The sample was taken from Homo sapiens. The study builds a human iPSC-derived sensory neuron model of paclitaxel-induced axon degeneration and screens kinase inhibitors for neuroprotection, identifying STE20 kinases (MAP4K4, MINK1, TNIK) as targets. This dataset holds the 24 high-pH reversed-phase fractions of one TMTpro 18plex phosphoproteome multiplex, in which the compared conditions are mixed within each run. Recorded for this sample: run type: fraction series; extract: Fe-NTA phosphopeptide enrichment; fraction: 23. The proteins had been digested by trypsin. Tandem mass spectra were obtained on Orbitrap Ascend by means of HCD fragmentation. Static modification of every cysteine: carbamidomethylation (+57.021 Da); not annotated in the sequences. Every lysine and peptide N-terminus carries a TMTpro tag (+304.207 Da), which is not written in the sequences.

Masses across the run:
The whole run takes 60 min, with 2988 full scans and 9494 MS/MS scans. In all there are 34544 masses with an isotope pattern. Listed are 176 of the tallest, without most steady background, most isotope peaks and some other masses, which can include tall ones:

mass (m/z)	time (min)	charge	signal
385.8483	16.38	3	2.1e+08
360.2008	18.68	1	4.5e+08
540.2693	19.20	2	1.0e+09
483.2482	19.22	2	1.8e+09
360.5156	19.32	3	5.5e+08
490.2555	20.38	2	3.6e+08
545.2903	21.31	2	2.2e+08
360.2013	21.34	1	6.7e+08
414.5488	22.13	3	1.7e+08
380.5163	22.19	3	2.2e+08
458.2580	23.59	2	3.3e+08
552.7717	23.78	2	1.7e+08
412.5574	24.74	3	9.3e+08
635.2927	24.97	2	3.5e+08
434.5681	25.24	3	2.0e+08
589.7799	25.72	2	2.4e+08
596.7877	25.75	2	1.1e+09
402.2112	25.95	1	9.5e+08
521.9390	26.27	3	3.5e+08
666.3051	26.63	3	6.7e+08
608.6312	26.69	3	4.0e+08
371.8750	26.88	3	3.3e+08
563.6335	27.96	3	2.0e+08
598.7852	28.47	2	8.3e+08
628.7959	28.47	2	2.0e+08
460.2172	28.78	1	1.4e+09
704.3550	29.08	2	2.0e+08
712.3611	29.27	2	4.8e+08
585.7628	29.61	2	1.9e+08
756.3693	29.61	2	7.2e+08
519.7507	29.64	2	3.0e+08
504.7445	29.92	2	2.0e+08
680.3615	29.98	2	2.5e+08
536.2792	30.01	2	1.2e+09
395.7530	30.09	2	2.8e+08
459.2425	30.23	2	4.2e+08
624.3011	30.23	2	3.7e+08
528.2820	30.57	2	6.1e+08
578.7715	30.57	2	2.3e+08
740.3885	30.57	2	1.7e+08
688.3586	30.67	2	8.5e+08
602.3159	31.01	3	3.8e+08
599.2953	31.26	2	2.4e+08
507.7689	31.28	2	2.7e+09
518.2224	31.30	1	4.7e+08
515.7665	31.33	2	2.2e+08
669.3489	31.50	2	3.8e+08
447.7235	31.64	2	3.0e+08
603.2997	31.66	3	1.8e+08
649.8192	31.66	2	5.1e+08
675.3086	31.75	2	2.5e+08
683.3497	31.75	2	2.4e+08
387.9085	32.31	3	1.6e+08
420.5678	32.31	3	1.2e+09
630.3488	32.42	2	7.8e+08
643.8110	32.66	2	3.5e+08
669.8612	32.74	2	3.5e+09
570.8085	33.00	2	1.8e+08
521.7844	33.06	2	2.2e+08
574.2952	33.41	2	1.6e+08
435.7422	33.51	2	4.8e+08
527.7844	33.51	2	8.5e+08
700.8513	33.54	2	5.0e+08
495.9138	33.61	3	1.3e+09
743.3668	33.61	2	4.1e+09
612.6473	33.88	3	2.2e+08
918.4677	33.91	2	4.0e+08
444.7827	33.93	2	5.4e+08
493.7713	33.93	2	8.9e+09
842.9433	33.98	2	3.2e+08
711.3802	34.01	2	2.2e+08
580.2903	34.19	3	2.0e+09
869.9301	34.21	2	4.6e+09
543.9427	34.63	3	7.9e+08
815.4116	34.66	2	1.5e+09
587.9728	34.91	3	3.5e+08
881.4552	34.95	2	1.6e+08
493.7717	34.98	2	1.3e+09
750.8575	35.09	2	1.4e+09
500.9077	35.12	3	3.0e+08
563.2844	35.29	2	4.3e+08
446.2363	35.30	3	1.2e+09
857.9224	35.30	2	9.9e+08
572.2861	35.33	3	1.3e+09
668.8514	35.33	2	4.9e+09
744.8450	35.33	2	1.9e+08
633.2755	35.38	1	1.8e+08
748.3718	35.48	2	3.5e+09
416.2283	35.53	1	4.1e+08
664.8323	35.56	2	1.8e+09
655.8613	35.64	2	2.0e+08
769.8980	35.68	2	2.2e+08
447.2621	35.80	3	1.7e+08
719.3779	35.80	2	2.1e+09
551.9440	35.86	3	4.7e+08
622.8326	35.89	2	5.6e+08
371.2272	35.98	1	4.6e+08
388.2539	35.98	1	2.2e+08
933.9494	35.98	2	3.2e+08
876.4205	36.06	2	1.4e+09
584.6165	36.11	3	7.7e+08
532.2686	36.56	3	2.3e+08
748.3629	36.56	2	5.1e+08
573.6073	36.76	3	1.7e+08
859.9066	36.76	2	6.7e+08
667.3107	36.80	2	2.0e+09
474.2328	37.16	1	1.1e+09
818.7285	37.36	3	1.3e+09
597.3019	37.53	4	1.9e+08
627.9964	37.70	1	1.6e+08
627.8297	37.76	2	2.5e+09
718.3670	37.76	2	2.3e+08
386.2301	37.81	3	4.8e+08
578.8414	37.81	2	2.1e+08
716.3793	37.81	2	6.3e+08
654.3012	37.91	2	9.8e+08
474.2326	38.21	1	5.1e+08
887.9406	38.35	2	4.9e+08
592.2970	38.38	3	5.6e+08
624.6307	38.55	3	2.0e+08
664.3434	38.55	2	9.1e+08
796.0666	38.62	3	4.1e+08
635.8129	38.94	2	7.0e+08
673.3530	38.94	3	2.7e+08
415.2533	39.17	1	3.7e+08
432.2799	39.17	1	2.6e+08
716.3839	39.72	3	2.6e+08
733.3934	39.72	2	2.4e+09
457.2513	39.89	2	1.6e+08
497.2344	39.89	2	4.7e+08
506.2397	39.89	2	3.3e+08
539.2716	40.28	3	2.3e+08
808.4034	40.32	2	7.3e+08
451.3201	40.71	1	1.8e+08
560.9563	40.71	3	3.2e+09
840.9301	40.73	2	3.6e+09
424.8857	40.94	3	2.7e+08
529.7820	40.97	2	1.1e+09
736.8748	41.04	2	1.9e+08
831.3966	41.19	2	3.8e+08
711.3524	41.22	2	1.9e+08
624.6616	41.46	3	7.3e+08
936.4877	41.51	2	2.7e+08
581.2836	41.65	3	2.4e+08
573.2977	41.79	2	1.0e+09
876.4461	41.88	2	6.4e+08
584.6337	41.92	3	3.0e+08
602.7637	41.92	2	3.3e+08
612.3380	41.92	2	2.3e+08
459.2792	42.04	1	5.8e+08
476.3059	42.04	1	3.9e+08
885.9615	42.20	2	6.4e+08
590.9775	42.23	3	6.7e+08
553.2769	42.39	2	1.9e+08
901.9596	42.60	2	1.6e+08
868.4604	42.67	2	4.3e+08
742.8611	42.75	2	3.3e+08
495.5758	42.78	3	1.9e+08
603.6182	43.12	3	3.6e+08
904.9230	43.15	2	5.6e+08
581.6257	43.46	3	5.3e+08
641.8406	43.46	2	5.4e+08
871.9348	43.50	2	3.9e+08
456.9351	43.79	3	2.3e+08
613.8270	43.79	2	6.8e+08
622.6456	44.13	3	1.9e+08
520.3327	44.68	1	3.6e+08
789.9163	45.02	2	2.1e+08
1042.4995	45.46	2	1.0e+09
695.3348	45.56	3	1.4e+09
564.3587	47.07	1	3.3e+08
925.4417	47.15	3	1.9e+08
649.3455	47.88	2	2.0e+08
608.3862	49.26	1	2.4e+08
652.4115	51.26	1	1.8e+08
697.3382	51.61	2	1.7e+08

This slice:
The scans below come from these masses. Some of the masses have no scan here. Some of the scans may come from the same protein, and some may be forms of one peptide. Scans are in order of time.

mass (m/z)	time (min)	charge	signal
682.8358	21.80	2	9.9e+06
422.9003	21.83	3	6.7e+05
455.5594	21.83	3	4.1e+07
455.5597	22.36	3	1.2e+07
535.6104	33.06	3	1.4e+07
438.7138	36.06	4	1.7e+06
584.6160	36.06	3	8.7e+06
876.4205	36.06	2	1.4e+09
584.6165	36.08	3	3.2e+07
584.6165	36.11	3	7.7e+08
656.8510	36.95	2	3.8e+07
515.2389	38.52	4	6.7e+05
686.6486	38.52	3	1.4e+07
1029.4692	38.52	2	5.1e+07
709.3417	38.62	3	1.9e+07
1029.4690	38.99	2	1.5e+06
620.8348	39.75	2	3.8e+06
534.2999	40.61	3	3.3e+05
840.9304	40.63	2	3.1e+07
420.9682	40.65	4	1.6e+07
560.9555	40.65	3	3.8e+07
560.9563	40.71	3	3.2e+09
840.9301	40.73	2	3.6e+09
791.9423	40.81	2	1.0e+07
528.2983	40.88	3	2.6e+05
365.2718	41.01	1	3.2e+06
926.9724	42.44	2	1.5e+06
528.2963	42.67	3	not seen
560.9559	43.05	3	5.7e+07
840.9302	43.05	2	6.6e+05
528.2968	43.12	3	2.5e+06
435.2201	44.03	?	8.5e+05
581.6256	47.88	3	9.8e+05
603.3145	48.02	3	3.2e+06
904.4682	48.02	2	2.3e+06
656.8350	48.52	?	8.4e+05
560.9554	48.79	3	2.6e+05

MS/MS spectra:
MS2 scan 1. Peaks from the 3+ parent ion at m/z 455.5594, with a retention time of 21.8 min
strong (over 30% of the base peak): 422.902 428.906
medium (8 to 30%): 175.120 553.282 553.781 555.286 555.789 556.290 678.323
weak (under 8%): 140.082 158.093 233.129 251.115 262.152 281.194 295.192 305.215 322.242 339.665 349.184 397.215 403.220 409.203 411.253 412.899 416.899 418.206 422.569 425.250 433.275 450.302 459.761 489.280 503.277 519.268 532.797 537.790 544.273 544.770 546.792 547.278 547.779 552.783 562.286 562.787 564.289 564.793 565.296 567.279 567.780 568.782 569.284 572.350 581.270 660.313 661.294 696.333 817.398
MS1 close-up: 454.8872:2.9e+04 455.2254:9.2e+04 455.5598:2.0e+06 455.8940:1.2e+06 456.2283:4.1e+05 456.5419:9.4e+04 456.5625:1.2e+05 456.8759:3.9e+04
Suggested sequence: QRPYS(ph)SSR (prob. 0.98)
From: Catenin delta-2 (CTNND2, Q9UQB3)
Fragment matches: 422.902 p-H3PO4+++, 678.323 y6-H3PO4+, 175.120 y1+, 295.192 b2++, 433.275 b1+, 158.093 y1-NH3+, 572.350 b2-NH3+, 581.270 y5-H3PO4+, 418.206 y4-H3PO4+, 349.184 y3+, 459.761 b5-H3PO4++, 339.665 y6-H3PO4++, 503.277 b6-H3PO4++, 546.792 b7-H3PO4++, 305.215 intact tag, 262.152 y2+, 425.250 b4++

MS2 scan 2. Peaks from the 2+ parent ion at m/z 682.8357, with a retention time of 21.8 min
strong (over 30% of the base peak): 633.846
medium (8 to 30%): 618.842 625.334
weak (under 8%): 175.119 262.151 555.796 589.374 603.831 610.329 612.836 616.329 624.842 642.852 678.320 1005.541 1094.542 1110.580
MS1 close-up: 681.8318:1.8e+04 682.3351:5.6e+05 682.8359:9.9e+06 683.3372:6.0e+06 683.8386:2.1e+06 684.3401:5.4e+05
Suggested sequence: QRPYSS(ph)SR (prob. 0.50); alternatively QRPYS(ph)SSR (prob. 0.40)
These differ only in where the modification sits.
From: Catenin delta-2 (CTNND2, Q9UQB3)
Fragment matches under the best match: 633.846 p-H3PO4++, 678.320 y6-H3PO4+, 175.119 y1+, 589.374 b2+, 262.151 y2+, 1005.541 b6-H3PO4+

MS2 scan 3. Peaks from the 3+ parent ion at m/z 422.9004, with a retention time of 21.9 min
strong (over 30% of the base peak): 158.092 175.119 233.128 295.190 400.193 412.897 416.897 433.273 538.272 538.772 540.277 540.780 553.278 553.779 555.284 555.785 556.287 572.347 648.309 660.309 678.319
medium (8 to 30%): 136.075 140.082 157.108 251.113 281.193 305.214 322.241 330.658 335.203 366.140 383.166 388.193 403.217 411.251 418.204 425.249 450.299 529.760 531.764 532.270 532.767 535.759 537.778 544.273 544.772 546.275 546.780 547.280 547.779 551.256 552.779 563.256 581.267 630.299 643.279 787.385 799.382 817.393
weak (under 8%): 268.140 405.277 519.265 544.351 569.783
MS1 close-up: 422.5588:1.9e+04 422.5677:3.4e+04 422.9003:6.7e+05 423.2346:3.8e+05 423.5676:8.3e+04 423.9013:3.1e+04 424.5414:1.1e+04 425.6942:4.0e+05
Suggested sequence: QRPYSS(-h2o)SR (prob. 0.30); alternatively QRPYS(-h2o)SSR (prob. 0.30); alternatively QRPYSSS(-h2o)R (prob. 0.30)
These differ only in where the modification sits.
From: Catenin delta-2 (CTNND2, Q9UQB3)
Fragment matches under the best match: 678.319 y6+, 175.119 y1+, 660.309 y6-H2O+, 572.347 b2-NH3+, 400.193 y4-H2O+, 295.190 b2++, 433.273 b1+, 538.772 b7-NH3++ isotope, 416.897 p-H2O+++, 158.092 y1-NH3+, 538.272 b7-NH3++, 418.204 y4+, 305.214 intact tag, 581.267 y5+, 563.256 y5-H2O+, 817.393 y7-NH3+, 335.203 b3-NH3++, 136.075 imm. Y, 425.249 b4++, 330.658 y6-H2O++, 157.108 y1-H2O+, 405.277 a1+

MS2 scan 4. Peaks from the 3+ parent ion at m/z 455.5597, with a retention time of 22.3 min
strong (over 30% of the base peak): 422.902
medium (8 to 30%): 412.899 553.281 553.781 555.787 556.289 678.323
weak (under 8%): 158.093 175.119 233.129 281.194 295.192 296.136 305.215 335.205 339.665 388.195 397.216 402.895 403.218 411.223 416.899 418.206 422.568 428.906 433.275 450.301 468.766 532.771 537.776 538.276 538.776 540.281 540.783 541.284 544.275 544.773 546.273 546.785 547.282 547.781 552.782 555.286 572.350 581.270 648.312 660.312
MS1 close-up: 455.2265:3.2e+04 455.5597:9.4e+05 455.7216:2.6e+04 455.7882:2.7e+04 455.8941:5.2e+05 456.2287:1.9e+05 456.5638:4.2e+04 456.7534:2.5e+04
Same precursor as scan 1. A modification may sit on another residue here, which would move the fragments between the two sites. Shared peaks include that scan's b1+, b2++ and y1+.
Suggested sequence: QRPYSSS(ph)R (prob. 0.50); alternatively QRPYSS(ph)SR (prob. 0.40); alternatively QRPYS(ph)SSR (prob. 0.10)
These differ only in where the modification sits.
From: Catenin delta-2 (CTNND2, Q9UQB3)
Fragment matches under the best match: 422.902 p-H3PO4+++, 678.323 y6-H3PO4+, 295.192 b2++, 572.350 b2-NH3+, 418.206 y4-H3PO4+, 433.275 b1+, 547.781 b7-H3PO4++ 2nd isotope, 547.282 b7-H3PO4++ isotope, 468.766 b5++, 581.270 y5-H3PO4+, 546.785 b7-H3PO4++, 339.665 y6-H3PO4++, 175.119 y1+, 158.093 y1-NH3+, 335.205 b3-NH3++, 305.215 intact tag

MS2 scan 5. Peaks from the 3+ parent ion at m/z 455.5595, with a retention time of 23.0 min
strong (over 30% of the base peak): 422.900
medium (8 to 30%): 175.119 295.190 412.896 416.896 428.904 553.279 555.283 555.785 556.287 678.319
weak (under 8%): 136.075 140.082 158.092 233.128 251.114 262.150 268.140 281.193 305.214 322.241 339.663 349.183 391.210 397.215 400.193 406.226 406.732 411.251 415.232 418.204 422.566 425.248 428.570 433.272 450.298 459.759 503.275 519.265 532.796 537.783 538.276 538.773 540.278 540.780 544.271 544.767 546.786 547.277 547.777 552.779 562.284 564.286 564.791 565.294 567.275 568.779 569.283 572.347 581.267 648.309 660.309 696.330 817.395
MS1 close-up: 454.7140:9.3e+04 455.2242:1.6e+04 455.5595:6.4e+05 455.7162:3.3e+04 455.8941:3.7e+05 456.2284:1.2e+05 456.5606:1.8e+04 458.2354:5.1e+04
Same precursor as scan 1. Recurring here: that scan's b1+, b2++, b4++, y1+, y2+ and y3+.
Suggested sequence: QRPYS(ph)SSR (prob. 0.95)
From: Catenin delta-2 (CTNND2, Q9UQB3)
Fragment matches: 422.900 p-H3PO4+++, 678.319 y6-H3PO4+, 175.119 y1+, 295.190 b2++, 572.347 b2-NH3+, 262.150 y2+, 433.272 b1+, 158.092 y1-NH3+, 418.204 y4-H3PO4+, 503.275 b6-H3PO4++, 581.267 y5-H3PO4+, 349.183 y3+, 459.759 b5-H3PO4++, 305.214 intact tag, 339.663 y6-H3PO4++, 546.786 b7-H3PO4++, 425.248 b4++, 136.075 imm. Y

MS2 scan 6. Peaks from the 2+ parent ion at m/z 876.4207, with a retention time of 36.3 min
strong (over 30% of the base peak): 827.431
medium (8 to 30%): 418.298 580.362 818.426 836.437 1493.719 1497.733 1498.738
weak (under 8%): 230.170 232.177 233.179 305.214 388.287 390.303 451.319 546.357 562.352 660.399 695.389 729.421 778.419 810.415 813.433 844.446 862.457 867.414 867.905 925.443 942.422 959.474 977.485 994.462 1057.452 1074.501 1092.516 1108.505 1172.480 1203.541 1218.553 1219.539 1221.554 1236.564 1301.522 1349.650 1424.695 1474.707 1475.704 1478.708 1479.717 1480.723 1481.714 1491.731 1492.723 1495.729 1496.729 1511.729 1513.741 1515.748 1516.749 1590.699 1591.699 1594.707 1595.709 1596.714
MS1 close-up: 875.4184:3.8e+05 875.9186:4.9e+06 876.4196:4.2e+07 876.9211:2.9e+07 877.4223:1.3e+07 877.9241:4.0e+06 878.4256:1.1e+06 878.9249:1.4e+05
Suggested sequence: LQNS(ph)DDDEK (prob. 0.99)
From: RNA polymerase-associated protein LEO1 (LEO1, Q8WVC0)
Fragment matches: 827.431 p-H3PO4++, 418.298 b1+, 580.362 y2+, 695.389 y3+, 1074.501 b7-H3PO4+, 305.214 intact tag, 451.319 y1+, 810.415 y4+, 546.357 b2+, 1108.505 y7-H3PO4+, 660.399 b3+, 959.474 b6-H3PO4+, 994.462 y6-H3PO4+, 844.446 b5-H3PO4+, 867.414 p-H2O++, 925.443 y5+, 729.421 b4-H3PO4+, 390.303 a1+, 1236.564 y8-H3PO4+, 1203.541 b8-H3PO4+, 1172.480 b7+, 1057.452 b6+, 867.905 p-NH3++, 562.352 y2-H2O+, 942.422 b5+, 1301.522 b8+

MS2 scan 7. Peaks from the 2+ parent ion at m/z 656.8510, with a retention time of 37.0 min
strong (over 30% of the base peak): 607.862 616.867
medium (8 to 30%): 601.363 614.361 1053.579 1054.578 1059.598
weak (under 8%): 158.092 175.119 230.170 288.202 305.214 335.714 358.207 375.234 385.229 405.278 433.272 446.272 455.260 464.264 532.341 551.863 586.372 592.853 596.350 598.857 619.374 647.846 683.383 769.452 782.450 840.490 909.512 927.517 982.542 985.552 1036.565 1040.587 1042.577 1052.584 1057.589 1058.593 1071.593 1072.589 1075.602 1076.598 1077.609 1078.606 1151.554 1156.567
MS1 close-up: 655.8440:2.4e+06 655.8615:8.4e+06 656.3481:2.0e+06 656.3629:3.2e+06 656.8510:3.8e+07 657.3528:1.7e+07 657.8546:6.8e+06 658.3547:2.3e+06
Suggested sequence: QVS(ph)PAASLR (prob. 0.99)
From: Protein TASOR 2 (TASOR2, Q5VWN6)
Fragment matches: 607.862 p-H3PO4++, 614.361 y6+, 601.363 b3-H3PO4+, 433.272 b1+, 175.119 y1+, 375.234 y3+, 782.450 y8-H3PO4+, 647.846 p-H2O++, 840.490 b6-H3PO4+, 769.452 b5-H3PO4+, 532.341 b2+, 927.517 b7-H3PO4+, 158.092 y1-NH3+, 683.383 y7-H3PO4+, 446.272 y4+, 288.202 y2+, 596.350 y6-H2O+, 405.278 a1+, 305.214 intact tag, 358.207 y3-NH3+

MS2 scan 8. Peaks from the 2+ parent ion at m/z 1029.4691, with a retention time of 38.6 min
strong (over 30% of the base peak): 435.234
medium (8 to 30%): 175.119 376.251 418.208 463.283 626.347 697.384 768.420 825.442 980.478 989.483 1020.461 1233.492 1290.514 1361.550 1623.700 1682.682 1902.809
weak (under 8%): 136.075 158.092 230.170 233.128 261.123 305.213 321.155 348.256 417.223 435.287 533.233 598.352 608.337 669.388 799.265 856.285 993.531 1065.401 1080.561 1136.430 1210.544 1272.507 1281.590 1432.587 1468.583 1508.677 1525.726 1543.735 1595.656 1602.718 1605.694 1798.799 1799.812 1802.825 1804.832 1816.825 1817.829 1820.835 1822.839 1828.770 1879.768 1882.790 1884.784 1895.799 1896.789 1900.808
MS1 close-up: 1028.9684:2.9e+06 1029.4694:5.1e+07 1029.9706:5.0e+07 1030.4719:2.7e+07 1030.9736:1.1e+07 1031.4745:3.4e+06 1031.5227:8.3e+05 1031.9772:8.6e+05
Suggested sequence: ASYAAGPASNY(ph)ADPYR (prob. 0.99)
From: Catenin delta-2 (CTNND2, Q9UQB3)
Fragment matches: 435.234 y3+, 1623.700 b13+, 768.420 b5+, 697.384 b4+, 980.478 p-H3PO4++, 175.119 y1+, 1290.514 y11+, 825.442 b6+, 376.251 b1+, 626.347 b3+, 1020.461 p-H2O++, 1682.682 y15+, 1233.492 y10+, 1361.550 y12+, 463.283 b2+, 418.208 y3-NH3+, 1432.587 y13+, 417.223 y3-H2O+, 598.352 a3+, 993.531 b8+, 1595.656 y14+, 1065.401 y8+, 348.256 a1+, 1605.694 b13-H2O+, 233.128 internal-PY-CO, 305.213 intact tag, 608.337 b3-H2O+, 1272.507 y11-H2O+, 321.155 y2-NH3+, 435.287 a2+, 261.123 internal-PY, 158.092 y1-NH3+, 669.388 a4+, 1136.430 y9+, 136.075 imm. Y, 533.233 y4-NH3+, 1508.677 b12+, 1080.561 b9+

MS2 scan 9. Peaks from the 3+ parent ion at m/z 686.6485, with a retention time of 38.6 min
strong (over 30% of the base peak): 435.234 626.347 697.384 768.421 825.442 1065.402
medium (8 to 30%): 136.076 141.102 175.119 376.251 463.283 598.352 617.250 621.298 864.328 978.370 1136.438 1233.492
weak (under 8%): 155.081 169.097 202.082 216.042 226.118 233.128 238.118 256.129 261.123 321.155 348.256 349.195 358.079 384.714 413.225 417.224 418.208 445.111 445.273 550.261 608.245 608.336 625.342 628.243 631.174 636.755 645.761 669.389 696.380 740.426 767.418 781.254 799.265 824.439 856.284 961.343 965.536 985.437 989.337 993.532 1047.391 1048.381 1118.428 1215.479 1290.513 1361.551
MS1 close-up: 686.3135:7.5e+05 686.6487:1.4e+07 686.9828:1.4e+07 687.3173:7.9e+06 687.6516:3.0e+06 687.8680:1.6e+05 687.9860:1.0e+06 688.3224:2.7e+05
Same neutral mass as scan 8, at another charge and at about the same time. Recurring here: scan 8's b8+, y1+, y3+, y8+, y9+, y10+, y11+ and y12+.
Suggested sequence: ASYAAGPASNY(ph)ADPYR (prob. 0.99)
From: Catenin delta-2 (CTNND2, Q9UQB3)
Fragment matches: 435.234 y3+, 825.442 b6+, 697.384 b4+, 1065.402 y8+, 626.347 b3+, 768.421 b5+, 978.370 y7+, 175.119 y1+, 1136.438 y9+, 463.283 b2+, 1233.492 y10+, 617.250 y10++, 864.328 y6+, 136.076 imm. Y, 621.298 y5+, 376.251 b1+, 141.102 internal-PA-CO, 598.352 a3+, 155.081 internal-GP, 226.118 internal-AGP, 608.336 b3-H2O+, 550.261 y4+, 418.208 y3-NH3+, 1290.513 y11+, 169.097 internal-PA, 1047.391 y8-H2O+, 608.245 y10-H2O++, 669.389 a4+, 445.273 b2-H2O+, 445.111 internal-SNY(ph), 740.426 a5+, 993.532 b8+, 1118.428 y9-H2O+, 417.224 y3-H2O+, 256.129 internal-PAS, 233.128 internal-PY-CO, 1048.381 y8-NH3+, 645.761 y11++, 1361.551 y12+, 321.155 y2-NH3+, 216.042 imm. Y(ph), 961.343 y7-NH3+, 202.082 internal-SN, 358.079 internal-NY(ph), 348.256 a1+, 636.755 y11-H2O++, 238.118 internal-PAS-H2O, 1215.479 y10-H2O+, 261.123 internal-PY, 965.536 a8+

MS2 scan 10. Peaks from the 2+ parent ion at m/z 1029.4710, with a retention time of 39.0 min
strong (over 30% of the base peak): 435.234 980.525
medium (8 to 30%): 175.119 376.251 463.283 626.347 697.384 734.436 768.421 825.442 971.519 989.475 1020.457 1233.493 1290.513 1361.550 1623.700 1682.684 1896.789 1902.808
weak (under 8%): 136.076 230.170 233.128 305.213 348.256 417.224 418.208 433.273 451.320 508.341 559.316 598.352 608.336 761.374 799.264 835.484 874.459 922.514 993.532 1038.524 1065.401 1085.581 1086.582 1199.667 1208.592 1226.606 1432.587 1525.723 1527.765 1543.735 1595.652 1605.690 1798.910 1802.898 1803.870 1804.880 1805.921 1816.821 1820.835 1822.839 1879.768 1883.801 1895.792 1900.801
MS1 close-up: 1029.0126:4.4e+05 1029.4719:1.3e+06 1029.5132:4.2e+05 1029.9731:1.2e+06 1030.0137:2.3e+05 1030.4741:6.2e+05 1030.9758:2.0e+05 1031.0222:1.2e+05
Same neutral mass as scan 9, at another charge and at about the same time. Recurring here: that scan's b6+, b8+, y1+, y3+, y8+, y10+, y11+ and y12+.
Suggested sequence: ASYAAGPASNY(ph)ADPYR (prob. 0.99)
From: Catenin delta-2 (CTNND2, Q9UQB3)
Fragment matches: 435.234 y3+, 1623.700 b13+, 768.421 b5+, 697.384 b4+, 175.119 y1+, 1290.513 y11+, 376.251 b1+, 626.347 b3+, 825.442 b6+, 1020.457 p-H2O++, 1361.550 y12+, 463.283 b2+, 1682.684 y15+, 1233.493 y10+, 1432.587 y13+, 418.208 y3-NH3+, 993.532 b8+, 305.213 intact tag, 417.224 y3-H2O+, 598.352 a3+, 1595.652 y14+, 1065.401 y8+, 348.256 a1+, 1605.690 b13-H2O+, 1883.801 b15+, 608.336 b3-H2O+, 136.076 imm. Y

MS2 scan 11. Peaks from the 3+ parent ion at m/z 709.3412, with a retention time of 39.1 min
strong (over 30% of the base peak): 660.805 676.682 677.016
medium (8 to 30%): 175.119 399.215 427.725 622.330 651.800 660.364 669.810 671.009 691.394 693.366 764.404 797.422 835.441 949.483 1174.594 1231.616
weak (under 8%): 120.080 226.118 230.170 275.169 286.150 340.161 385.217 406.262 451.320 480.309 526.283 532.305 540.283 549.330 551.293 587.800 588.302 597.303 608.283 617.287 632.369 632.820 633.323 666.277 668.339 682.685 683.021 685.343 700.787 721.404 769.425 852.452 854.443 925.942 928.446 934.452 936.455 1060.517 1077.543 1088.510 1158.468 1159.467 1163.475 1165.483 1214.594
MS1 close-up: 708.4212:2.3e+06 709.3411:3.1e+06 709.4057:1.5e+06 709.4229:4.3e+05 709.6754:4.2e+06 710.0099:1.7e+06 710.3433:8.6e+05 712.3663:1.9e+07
Suggested sequence: TGS(ph)QHGPQNAAAATFQR (prob. 0.95)
From: Catenin delta-2 (CTNND2, Q9UQB3)
Fragment matches: 677.016 p-H3PO4+++ isotope, 676.682 p-H3PO4+++, 660.364 b4-H3PO4+, 1231.616 y12+, 949.483 y9+, 1174.594 y11+, 764.404 y7+, 797.422 b5-H3PO4+, 693.366 y6+, 835.441 y8+, 427.725 b6-H3PO4++, 399.215 b5-H3PO4++, 175.119 y1+, 622.330 y5+, 532.305 b3-H3PO4+, 633.323 b10-H3PO4++ isotope, 854.443 b6-H3PO4+, 632.820 b10-H3PO4++, 226.118 internal-PQ, 551.293 y4+, 597.303 b9-H3PO4++, 1077.543 y10+, 406.262 b1+, 1060.517 y10-NH3+, 120.080 imm. F, 340.161 internal-PQN, 540.283 b8-H3PO4++, 668.339 b11-H3PO4++, 587.800 y11++, 286.150 y2-NH3+, 1214.594 y12-NH3+

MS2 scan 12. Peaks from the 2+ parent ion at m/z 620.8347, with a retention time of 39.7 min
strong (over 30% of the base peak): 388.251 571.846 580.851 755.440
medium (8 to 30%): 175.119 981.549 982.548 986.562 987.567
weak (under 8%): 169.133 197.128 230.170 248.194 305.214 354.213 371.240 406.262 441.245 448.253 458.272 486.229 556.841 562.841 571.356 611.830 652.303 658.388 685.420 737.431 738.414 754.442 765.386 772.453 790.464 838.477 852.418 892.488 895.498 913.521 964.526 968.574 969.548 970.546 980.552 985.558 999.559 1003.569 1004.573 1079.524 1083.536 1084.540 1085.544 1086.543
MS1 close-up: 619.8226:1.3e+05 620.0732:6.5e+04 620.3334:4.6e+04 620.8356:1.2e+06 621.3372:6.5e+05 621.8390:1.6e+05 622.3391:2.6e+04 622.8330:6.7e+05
Suggested sequence: T(ph)PSISPVR (prob. 0.99)
From: Catenin delta-2 (CTNND2, Q9UQB3)
Fragment matches: 571.846 p-H3PO4++, 755.440 y7+, 175.119 y1+, 458.272 y4+, 611.830 p-H2O++, 354.213 y3-NH3+, 371.240 y3+, 737.431 y7-H2O+, 772.453 b5-H3PO4+, 486.229 b1+, 441.245 y4-NH3+, 852.418 b5-H2O+, 571.356 y5+, 169.133 internal-PV-CO, 765.386 b4-H2O+, 738.414 y7-NH3+, 968.574 b7-H3PO4+, 658.388 y6+, 652.303 b3-H2O+, 305.214 intact tag, 685.420 b4-H3PO4+, 197.128 internal-PV

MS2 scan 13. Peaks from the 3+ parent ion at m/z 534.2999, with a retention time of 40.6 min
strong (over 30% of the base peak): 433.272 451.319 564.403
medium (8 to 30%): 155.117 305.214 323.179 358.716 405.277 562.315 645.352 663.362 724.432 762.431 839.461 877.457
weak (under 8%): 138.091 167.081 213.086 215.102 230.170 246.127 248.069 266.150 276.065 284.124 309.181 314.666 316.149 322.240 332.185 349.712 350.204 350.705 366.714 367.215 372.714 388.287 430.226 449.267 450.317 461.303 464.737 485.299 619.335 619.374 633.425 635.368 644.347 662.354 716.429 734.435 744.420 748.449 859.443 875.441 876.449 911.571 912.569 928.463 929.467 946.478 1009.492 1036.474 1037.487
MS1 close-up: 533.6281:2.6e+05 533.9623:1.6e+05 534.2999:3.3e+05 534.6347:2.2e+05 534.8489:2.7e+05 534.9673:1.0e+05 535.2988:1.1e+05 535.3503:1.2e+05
Suggested sequence: QETVDCLK (prob. 0.99)
From: Calcium/calmodulin-dependent protein kinase type II subunit delta (CAMK2D, Q13557) (or a close relative)
Fragment matches: 451.319 y1+, 433.272 b1+, 564.403 y2+, 663.362 b3+, 562.315 b2+, 645.352 b3-H2O+, 877.457 b5+, 839.461 y4+, 305.214 intact tag, 762.431 b4+, 724.432 y3+, 405.277 a1+, 276.065 internal-DC, 1037.487 b6+, 859.443 b5-H2O+, 744.420 b4-H2O+, 215.102 internal-VD, 248.069 internal-DC-CO, 635.368 a3+, 1009.492 a6+, 734.435 a4+, 316.149 internal-TVD

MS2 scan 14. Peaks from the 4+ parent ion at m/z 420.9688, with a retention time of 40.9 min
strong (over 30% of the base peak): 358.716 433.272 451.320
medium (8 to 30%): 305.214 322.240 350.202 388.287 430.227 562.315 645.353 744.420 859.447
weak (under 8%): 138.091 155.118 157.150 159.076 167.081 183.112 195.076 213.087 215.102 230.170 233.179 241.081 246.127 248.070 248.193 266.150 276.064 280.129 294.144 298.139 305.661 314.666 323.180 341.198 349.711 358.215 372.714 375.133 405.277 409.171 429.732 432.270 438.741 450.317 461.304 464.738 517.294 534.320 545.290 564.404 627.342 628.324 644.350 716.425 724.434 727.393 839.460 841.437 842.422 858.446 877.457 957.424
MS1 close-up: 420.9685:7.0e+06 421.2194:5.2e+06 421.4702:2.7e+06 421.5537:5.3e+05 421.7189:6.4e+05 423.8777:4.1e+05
Against scan 13, this peptide measures about 79.97 Da heavier. Recurring here: that scan's b1+, b2+, y1+, y2+, y3+ and y4+. Shifted by that mass: that scan's b5+ to 957.424.
Suggested sequence: QET(ph)VDCLK (prob. 0.99)
From: Calcium/calmodulin-dependent protein kinase type II subunit delta (CAMK2D, Q13557) (or a close relative)
Fragment matches: 451.320 y1+, 433.272 b1+, 305.214 intact tag, 859.447 b5-H3PO4+, 645.353 b3-H3PO4+, 562.315 b2+, 744.420 b4-H3PO4+, 564.404 y2+, 957.424 b5+, 276.064 internal-DC, 405.277 a1+, 839.460 y4+, 724.434 y3+, 534.320 a2+, 545.290 b2-NH3+, 248.070 internal-DC-CO, 375.133 internal-VDC, 215.102 internal-VD

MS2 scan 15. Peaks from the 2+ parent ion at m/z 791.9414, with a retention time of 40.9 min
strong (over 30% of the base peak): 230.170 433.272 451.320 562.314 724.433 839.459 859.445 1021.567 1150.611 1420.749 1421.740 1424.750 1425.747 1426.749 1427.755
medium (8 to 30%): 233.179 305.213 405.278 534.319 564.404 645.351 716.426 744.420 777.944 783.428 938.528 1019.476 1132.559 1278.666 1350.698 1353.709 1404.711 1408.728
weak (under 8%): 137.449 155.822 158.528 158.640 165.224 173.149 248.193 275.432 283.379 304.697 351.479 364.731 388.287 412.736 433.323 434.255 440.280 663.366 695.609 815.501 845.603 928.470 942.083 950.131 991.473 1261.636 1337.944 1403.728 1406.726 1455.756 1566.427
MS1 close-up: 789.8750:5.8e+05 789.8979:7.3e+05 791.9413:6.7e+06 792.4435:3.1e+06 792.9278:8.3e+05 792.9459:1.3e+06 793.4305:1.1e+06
Relative to scan 13, the neutral mass is about 18.01 Da lighter. Shared peaks include that scan's b1+, b2+, y1+, y2+, y3+ and y4+. Shifted by that mass: scan 13's b3+ to 645.351, b4+ to 744.420, b5+ to 859.445, b6+ to 1019.476.
Suggested sequence: QET(-h2o)VDCLK (prob. 0.90)
From: Calcium/calmodulin-dependent protein kinase type II subunit delta (CAMK2D, Q13557) (or a close relative)
Fragment matches: 724.433 y3+, 859.445 b5+, 433.272 b1+, 1150.611 y7+, 451.320 y1+, 1021.567 y6+, 562.314 b2+, 839.459 y4+, 1132.559 b7+, 744.420 b4+, 938.528 y5+, 305.213 intact tag, 645.351 b3+, 405.278 a1+, 1019.476 b6+, 716.426 a4+, 564.404 y2+, 783.428 p-NH3++, 534.319 a2+

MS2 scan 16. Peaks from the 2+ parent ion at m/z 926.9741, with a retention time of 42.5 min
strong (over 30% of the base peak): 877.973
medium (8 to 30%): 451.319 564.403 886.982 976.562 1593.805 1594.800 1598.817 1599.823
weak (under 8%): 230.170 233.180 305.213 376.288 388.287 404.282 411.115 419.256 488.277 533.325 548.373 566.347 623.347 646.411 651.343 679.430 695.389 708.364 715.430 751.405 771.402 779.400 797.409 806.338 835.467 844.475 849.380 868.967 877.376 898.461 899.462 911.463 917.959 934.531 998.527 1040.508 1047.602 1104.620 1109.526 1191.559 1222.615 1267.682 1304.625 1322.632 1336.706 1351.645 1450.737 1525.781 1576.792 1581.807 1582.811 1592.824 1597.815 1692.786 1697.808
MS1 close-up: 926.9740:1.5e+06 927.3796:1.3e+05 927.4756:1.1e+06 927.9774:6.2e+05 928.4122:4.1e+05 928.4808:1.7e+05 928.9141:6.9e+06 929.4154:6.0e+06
Suggested sequence: NS(ph)YGAPAEDIK (prob. 0.99)
From: Catenin delta-2 (CTNND2, Q9UQB3)
Fragment matches: 877.973 p-H3PO4++, 976.562 y6+, 451.319 y1+, 564.403 y2+, 779.400 b5-H3PO4+, 1191.559 b9-H3PO4+, 488.277 b2-H3PO4+, 305.213 intact tag, 877.376 b5+, 1104.620 y8+, 419.256 b1+, 651.343 b3-H3PO4+, 679.430 y3+, 1267.682 y9+, 708.364 b4-H3PO4+, 1047.602 y7+, 917.959 p-H2O++, 1336.706 y10-H3PO4+, 806.338 b4+, 849.380 a5+

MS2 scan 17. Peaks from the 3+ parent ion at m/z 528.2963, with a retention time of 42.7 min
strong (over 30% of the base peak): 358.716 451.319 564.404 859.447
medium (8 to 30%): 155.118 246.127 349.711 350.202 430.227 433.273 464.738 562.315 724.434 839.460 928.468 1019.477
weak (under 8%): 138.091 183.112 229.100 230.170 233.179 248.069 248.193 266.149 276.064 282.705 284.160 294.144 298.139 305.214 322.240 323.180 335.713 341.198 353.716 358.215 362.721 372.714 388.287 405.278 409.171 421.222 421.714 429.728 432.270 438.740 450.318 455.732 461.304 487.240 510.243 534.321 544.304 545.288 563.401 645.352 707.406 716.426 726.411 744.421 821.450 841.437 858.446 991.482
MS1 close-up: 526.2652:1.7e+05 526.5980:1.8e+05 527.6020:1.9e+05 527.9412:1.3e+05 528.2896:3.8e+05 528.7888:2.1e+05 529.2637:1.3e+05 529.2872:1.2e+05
The same neutral mass as scan 15, at another charge, but 2 min later. Recurring here: scan 15's b3+, b4+, b5+, b6+, y1+, y2+, y3+ and y4+.
Suggested sequence: QET(-h2o)VDCLK (prob. 0.90)
From: Calcium/calmodulin-dependent protein kinase type II subunit delta (CAMK2D, Q13557) (or a close relative)
Fragment matches: 451.319 y1+, 859.447 b5+, 564.404 y2+, 433.273 b1+, 839.460 y4+, 724.434 y3+, 1019.477 b6+, 562.315 b2+, 155.118 internal-T(-h2o)V-CO, 305.214 intact tag, 744.421 b4+, 716.426 a4+, 645.352 b3+, 991.482 a6+, 276.064 internal-DC, 405.278 a1+, 183.112 internal-T(-h2o)V, 534.321 a2+, 841.437 b5-H2O+, 362.721 y3++, 545.288 b2-NH3+, 821.450 y4-H2O+, 298.139 internal-T(-h2o)VD, 544.304 b2-H2O+, 282.705 y2++, 726.411 b4-H2O+, 248.069 internal-DC-CO, 707.406 y3-NH3+

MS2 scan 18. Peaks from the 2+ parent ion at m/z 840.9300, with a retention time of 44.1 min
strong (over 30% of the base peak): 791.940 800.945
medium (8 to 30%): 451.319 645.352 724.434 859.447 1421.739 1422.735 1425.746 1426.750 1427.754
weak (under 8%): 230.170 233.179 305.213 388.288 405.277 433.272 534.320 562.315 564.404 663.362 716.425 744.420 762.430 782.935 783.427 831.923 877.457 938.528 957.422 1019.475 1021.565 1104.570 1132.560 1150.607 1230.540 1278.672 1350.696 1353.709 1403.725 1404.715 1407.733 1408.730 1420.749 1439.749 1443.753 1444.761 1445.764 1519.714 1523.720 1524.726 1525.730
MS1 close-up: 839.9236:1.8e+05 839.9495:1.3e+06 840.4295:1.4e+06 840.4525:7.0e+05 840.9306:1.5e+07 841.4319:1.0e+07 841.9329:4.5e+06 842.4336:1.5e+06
The same neutral mass as scan 14, at another charge, but 3 min later. Recurring here: that scan's b1+, b2+, b5+, y1+, y2+ and y3+.
Suggested sequence: QET(ph)VDCLK (prob. 0.99)
From: Calcium/calmodulin-dependent protein kinase type II subunit delta (CAMK2D, Q13557) (or a close relative)
Fragment matches: 791.940 p-H3PO4++, 724.434 y3+, 645.352 b3-H3PO4+, 451.319 y1+, 859.447 b5-H3PO4+, 938.528 y5+, 433.272 b1+, 744.420 b4-H3PO4+, 562.315 b2+, 1021.565 y6-H3PO4+, 1150.607 y7-H3PO4+, 305.213 intact tag, 1132.560 b7-H3PO4+, 831.923 p-H2O++, 564.404 y2+, 957.422 b5+, 1019.475 b6-H3PO4+, 405.277 a1+, 1230.540 b7+, 534.320 a2+

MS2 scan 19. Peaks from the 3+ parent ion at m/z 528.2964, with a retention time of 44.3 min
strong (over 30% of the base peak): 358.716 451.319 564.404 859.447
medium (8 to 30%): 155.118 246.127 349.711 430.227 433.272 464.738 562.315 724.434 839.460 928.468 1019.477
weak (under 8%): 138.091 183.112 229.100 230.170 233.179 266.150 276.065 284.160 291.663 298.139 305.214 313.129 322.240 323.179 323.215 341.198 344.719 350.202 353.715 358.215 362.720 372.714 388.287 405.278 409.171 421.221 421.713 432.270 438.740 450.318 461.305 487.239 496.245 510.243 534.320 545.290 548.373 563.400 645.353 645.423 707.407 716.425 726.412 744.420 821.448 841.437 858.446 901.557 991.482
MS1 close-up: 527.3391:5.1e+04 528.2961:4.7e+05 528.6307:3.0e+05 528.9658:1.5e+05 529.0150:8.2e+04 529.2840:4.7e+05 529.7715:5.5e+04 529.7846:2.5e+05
The same precursor as scan 17, but 2 min later. Recurring here: that scan's b4+, b5+, b6+, y1+, y2+, y3+, y3++ and y4+.
Suggested sequence: QET(-h2o)VDCLK (prob. 0.90)
From: Calcium/calmodulin-dependent protein kinase type II subunit delta (CAMK2D, Q13557) (or a close relative)
Fragment matches: 451.319 y1+, 859.447 b5+, 564.404 y2+, 433.272 b1+, 839.460 y4+, 724.434 y3+, 1019.477 b6+, 562.315 b2+, 155.118 internal-T(-h2o)V-CO, 744.420 b4+, 305.214 intact tag, 716.425 a4+, 645.353 b3+, 276.065 internal-DC, 991.482 a6+, 405.278 a1+, 534.320 a2+, 298.139 internal-T(-h2o)VD, 362.720 y3++, 545.290 b2-NH3+, 821.448 y4-H2O+, 841.437 b5-H2O+, 183.112 internal-T(-h2o)V, 726.412 b4-H2O+, 707.407 y3-NH3+

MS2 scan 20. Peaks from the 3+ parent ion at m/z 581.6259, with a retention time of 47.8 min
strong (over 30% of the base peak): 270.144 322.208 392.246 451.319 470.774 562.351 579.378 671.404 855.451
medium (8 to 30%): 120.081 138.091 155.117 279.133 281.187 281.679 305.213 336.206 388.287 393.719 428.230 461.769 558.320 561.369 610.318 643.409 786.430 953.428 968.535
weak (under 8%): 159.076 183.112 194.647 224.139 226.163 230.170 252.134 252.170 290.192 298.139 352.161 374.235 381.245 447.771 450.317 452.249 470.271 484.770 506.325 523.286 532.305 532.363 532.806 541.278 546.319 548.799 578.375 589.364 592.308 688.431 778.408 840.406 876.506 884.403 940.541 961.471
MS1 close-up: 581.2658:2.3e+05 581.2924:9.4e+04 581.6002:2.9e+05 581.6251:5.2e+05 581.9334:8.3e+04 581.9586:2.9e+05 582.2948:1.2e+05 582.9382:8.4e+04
Suggested sequence: SPS(ph)IDS(ph)IQK (prob. 0.98)
From: Catenin delta-2 (CTNND2, Q9UQB3) (or a close relative)
Fragment matches: 579.378 y2+, 451.319 y1+, 392.246 b1+, 671.404 b4-H3PO4+, 562.351 y2-NH3+, 786.430 b5-H3PO4+, 281.679 y2-NH3++, 561.369 y2-H2O+, 953.428 b6-H3PO4+, 305.213 intact tag, 558.320 b3-H3PO4+, 290.192 y2++, 876.506 y5-H3PO4+, 226.163 y1++, 381.245 y4-H3PO4++, 884.403 b5+

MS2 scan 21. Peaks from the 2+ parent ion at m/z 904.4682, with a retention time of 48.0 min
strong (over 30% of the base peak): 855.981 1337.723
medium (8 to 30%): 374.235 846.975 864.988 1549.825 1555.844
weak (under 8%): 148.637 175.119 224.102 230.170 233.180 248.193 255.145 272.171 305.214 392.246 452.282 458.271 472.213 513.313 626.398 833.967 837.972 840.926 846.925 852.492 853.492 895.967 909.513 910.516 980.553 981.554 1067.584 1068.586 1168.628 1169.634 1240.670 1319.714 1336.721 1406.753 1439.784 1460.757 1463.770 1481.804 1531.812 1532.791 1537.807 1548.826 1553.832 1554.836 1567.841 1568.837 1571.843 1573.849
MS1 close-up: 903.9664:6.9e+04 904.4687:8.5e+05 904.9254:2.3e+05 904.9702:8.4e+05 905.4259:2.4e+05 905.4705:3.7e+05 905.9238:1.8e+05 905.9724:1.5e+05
Suggested sequence: S(ph)PATSAGPELAGLPR (prob. 0.90)
From: RNA-binding protein MEX3A (MEX3A, A1L020)
Fragment matches: 1336.721 y14+, 1067.584 y11+, 255.145 y2-NH3+, 909.513 y9+, 272.171 y2+, 626.398 y6+, 175.119 y1+, 980.553 y10+, 305.214 intact tag, 1168.628 y12+, 472.213 b1+, 513.313 y5+, 853.492 y8+ isotope, 852.492 y8+

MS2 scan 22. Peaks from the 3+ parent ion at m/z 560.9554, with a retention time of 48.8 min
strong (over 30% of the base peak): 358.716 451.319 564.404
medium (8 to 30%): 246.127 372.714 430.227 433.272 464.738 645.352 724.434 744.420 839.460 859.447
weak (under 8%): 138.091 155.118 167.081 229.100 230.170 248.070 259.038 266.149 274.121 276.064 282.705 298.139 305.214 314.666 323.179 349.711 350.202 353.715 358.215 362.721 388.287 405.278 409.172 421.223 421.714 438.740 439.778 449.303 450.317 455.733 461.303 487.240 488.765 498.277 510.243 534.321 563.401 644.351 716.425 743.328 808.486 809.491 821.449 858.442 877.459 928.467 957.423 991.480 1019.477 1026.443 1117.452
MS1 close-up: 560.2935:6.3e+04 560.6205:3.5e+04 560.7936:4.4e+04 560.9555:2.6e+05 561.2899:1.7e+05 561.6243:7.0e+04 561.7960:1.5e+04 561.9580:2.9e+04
The same neutral mass as scan 18, at another charge, but 5 min later. Shared peaks include that scan's b1+, b5+, y1+, y2+ and y3+.
Suggested sequence: QET(ph)VDCLK (prob. 0.99)
From: Calcium/calmodulin-dependent protein kinase type II subunit delta (CAMK2D, Q13557) (or a close relative)
Fragment matches: 451.319 y1+, 564.404 y2+, 859.447 b5-H3PO4+, 645.352 b3-H3PO4+, 744.420 b4-H3PO4+, 433.272 b1+, 839.460 y4+, 724.434 y3+, 246.127 internal-CL-CO, 276.064 internal-DC, 957.423 b5+, 1019.477 b6-H3PO4+, 305.214 intact tag, 362.721 y3++, 821.449 y4-H2O+, 1117.452 b6+, 534.321 a2+, 248.070 internal-DC-CO, 274.121 internal-CL, 405.278 a1+, 743.328 b3+, 282.705 y2++

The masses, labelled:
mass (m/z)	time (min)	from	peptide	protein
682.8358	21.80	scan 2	QRPYSS(ph)SR (site uncertain)	CTNND2
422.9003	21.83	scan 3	QRPYSS(-h2o)SR (site uncertain)	CTNND2
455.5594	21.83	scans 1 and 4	QRPYS(ph)SSR	CTNND2
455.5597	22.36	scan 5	QRPYS(ph)SSR	CTNND2
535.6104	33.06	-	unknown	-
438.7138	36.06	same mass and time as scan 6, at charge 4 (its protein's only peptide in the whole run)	LQNS(ph)DDDEK	LEO1 (rests on one peptide)
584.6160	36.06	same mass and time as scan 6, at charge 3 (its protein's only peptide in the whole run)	LQNS(ph)DDDEK	LEO1 (rests on one peptide)
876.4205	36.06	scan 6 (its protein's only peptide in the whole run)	LQNS(ph)DDDEK	LEO1 (rests on one peptide)
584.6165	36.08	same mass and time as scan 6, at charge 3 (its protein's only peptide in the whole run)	LQNS(ph)DDDEK	LEO1 (rests on one peptide)
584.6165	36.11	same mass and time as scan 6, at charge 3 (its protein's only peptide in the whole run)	LQNS(ph)DDDEK	LEO1 (rests on one peptide)
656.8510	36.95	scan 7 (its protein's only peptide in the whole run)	QVS(ph)PAASLR	TASOR2 (rests on one peptide)
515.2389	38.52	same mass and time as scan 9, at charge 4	ASYAAGPASNY(ph)ADPYR	CTNND2
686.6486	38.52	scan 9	ASYAAGPASNY(ph)ADPYR	CTNND2
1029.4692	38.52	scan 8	ASYAAGPASNY(ph)ADPYR	CTNND2
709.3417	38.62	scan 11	TGS(ph)QHGPQNAAAATFQR	CTNND2
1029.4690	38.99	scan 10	ASYAAGPASNY(ph)ADPYR	CTNND2
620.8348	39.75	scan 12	T(ph)PSISPVR	CTNND2
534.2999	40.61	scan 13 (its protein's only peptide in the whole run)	QETVDCLK	CAMK2D (or a close relative) (rests on one peptide)
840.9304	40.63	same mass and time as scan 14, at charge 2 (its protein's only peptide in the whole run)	QET(ph)VDCLK	CAMK2D (or a close relative) (rests on one peptide)
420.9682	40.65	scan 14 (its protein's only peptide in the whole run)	QET(ph)VDCLK	CAMK2D (or a close relative) (rests on one peptide)
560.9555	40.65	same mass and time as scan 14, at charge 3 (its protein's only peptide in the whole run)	QET(ph)VDCLK	CAMK2D (or a close relative) (rests on one peptide)
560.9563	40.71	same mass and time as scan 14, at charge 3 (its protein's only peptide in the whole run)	QET(ph)VDCLK	CAMK2D (or a close relative) (rests on one peptide)
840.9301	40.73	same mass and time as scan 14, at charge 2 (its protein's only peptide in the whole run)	QET(ph)VDCLK	CAMK2D (or a close relative) (rests on one peptide)
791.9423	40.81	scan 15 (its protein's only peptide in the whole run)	QET(-h2o)VDCLK	CAMK2D (or a close relative) (rests on one peptide)
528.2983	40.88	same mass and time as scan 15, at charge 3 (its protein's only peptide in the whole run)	QET(-h2o)VDCLK	CAMK2D (or a close relative) (rests on one peptide)
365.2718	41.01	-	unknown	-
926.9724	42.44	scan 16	NS(ph)YGAPAEDIK	CTNND2
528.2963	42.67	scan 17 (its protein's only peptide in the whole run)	QET(-h2o)VDCLK	CAMK2D (or a close relative) (rests on one peptide)
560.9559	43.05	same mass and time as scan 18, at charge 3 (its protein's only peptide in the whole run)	QET(ph)VDCLK	CAMK2D (or a close relative) (rests on one peptide)
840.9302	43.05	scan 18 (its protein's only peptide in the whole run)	QET(ph)VDCLK	CAMK2D (or a close relative) (rests on one peptide)
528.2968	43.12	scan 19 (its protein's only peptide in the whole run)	QET(-h2o)VDCLK	CAMK2D (or a close relative) (rests on one peptide)
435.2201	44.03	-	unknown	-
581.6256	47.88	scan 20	SPS(ph)IDS(ph)IQK	CTNND2 (or a close relative)
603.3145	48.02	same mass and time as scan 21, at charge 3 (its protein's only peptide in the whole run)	S(ph)PATSAGPELAGLPR	MEX3A (rests on one peptide)
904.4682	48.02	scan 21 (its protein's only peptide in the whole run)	S(ph)PATSAGPELAGLPR	MEX3A (rests on one peptide)
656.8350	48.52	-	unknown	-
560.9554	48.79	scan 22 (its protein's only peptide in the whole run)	QET(ph)VDCLK	CAMK2D (or a close relative) (rests on one peptide)

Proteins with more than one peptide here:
- Scans 1, 2, 3, 4, 5, 8, 9, 10, 11, 12, 16 and 20: 6 peptides of Catenin delta-2 (CTNND2, Q9UQB3). These scans cover residues 472-504, 532-540, 1048-1063 and 1126-1136 of its 1225 residues. 1 of the peptides could also come from a close relative.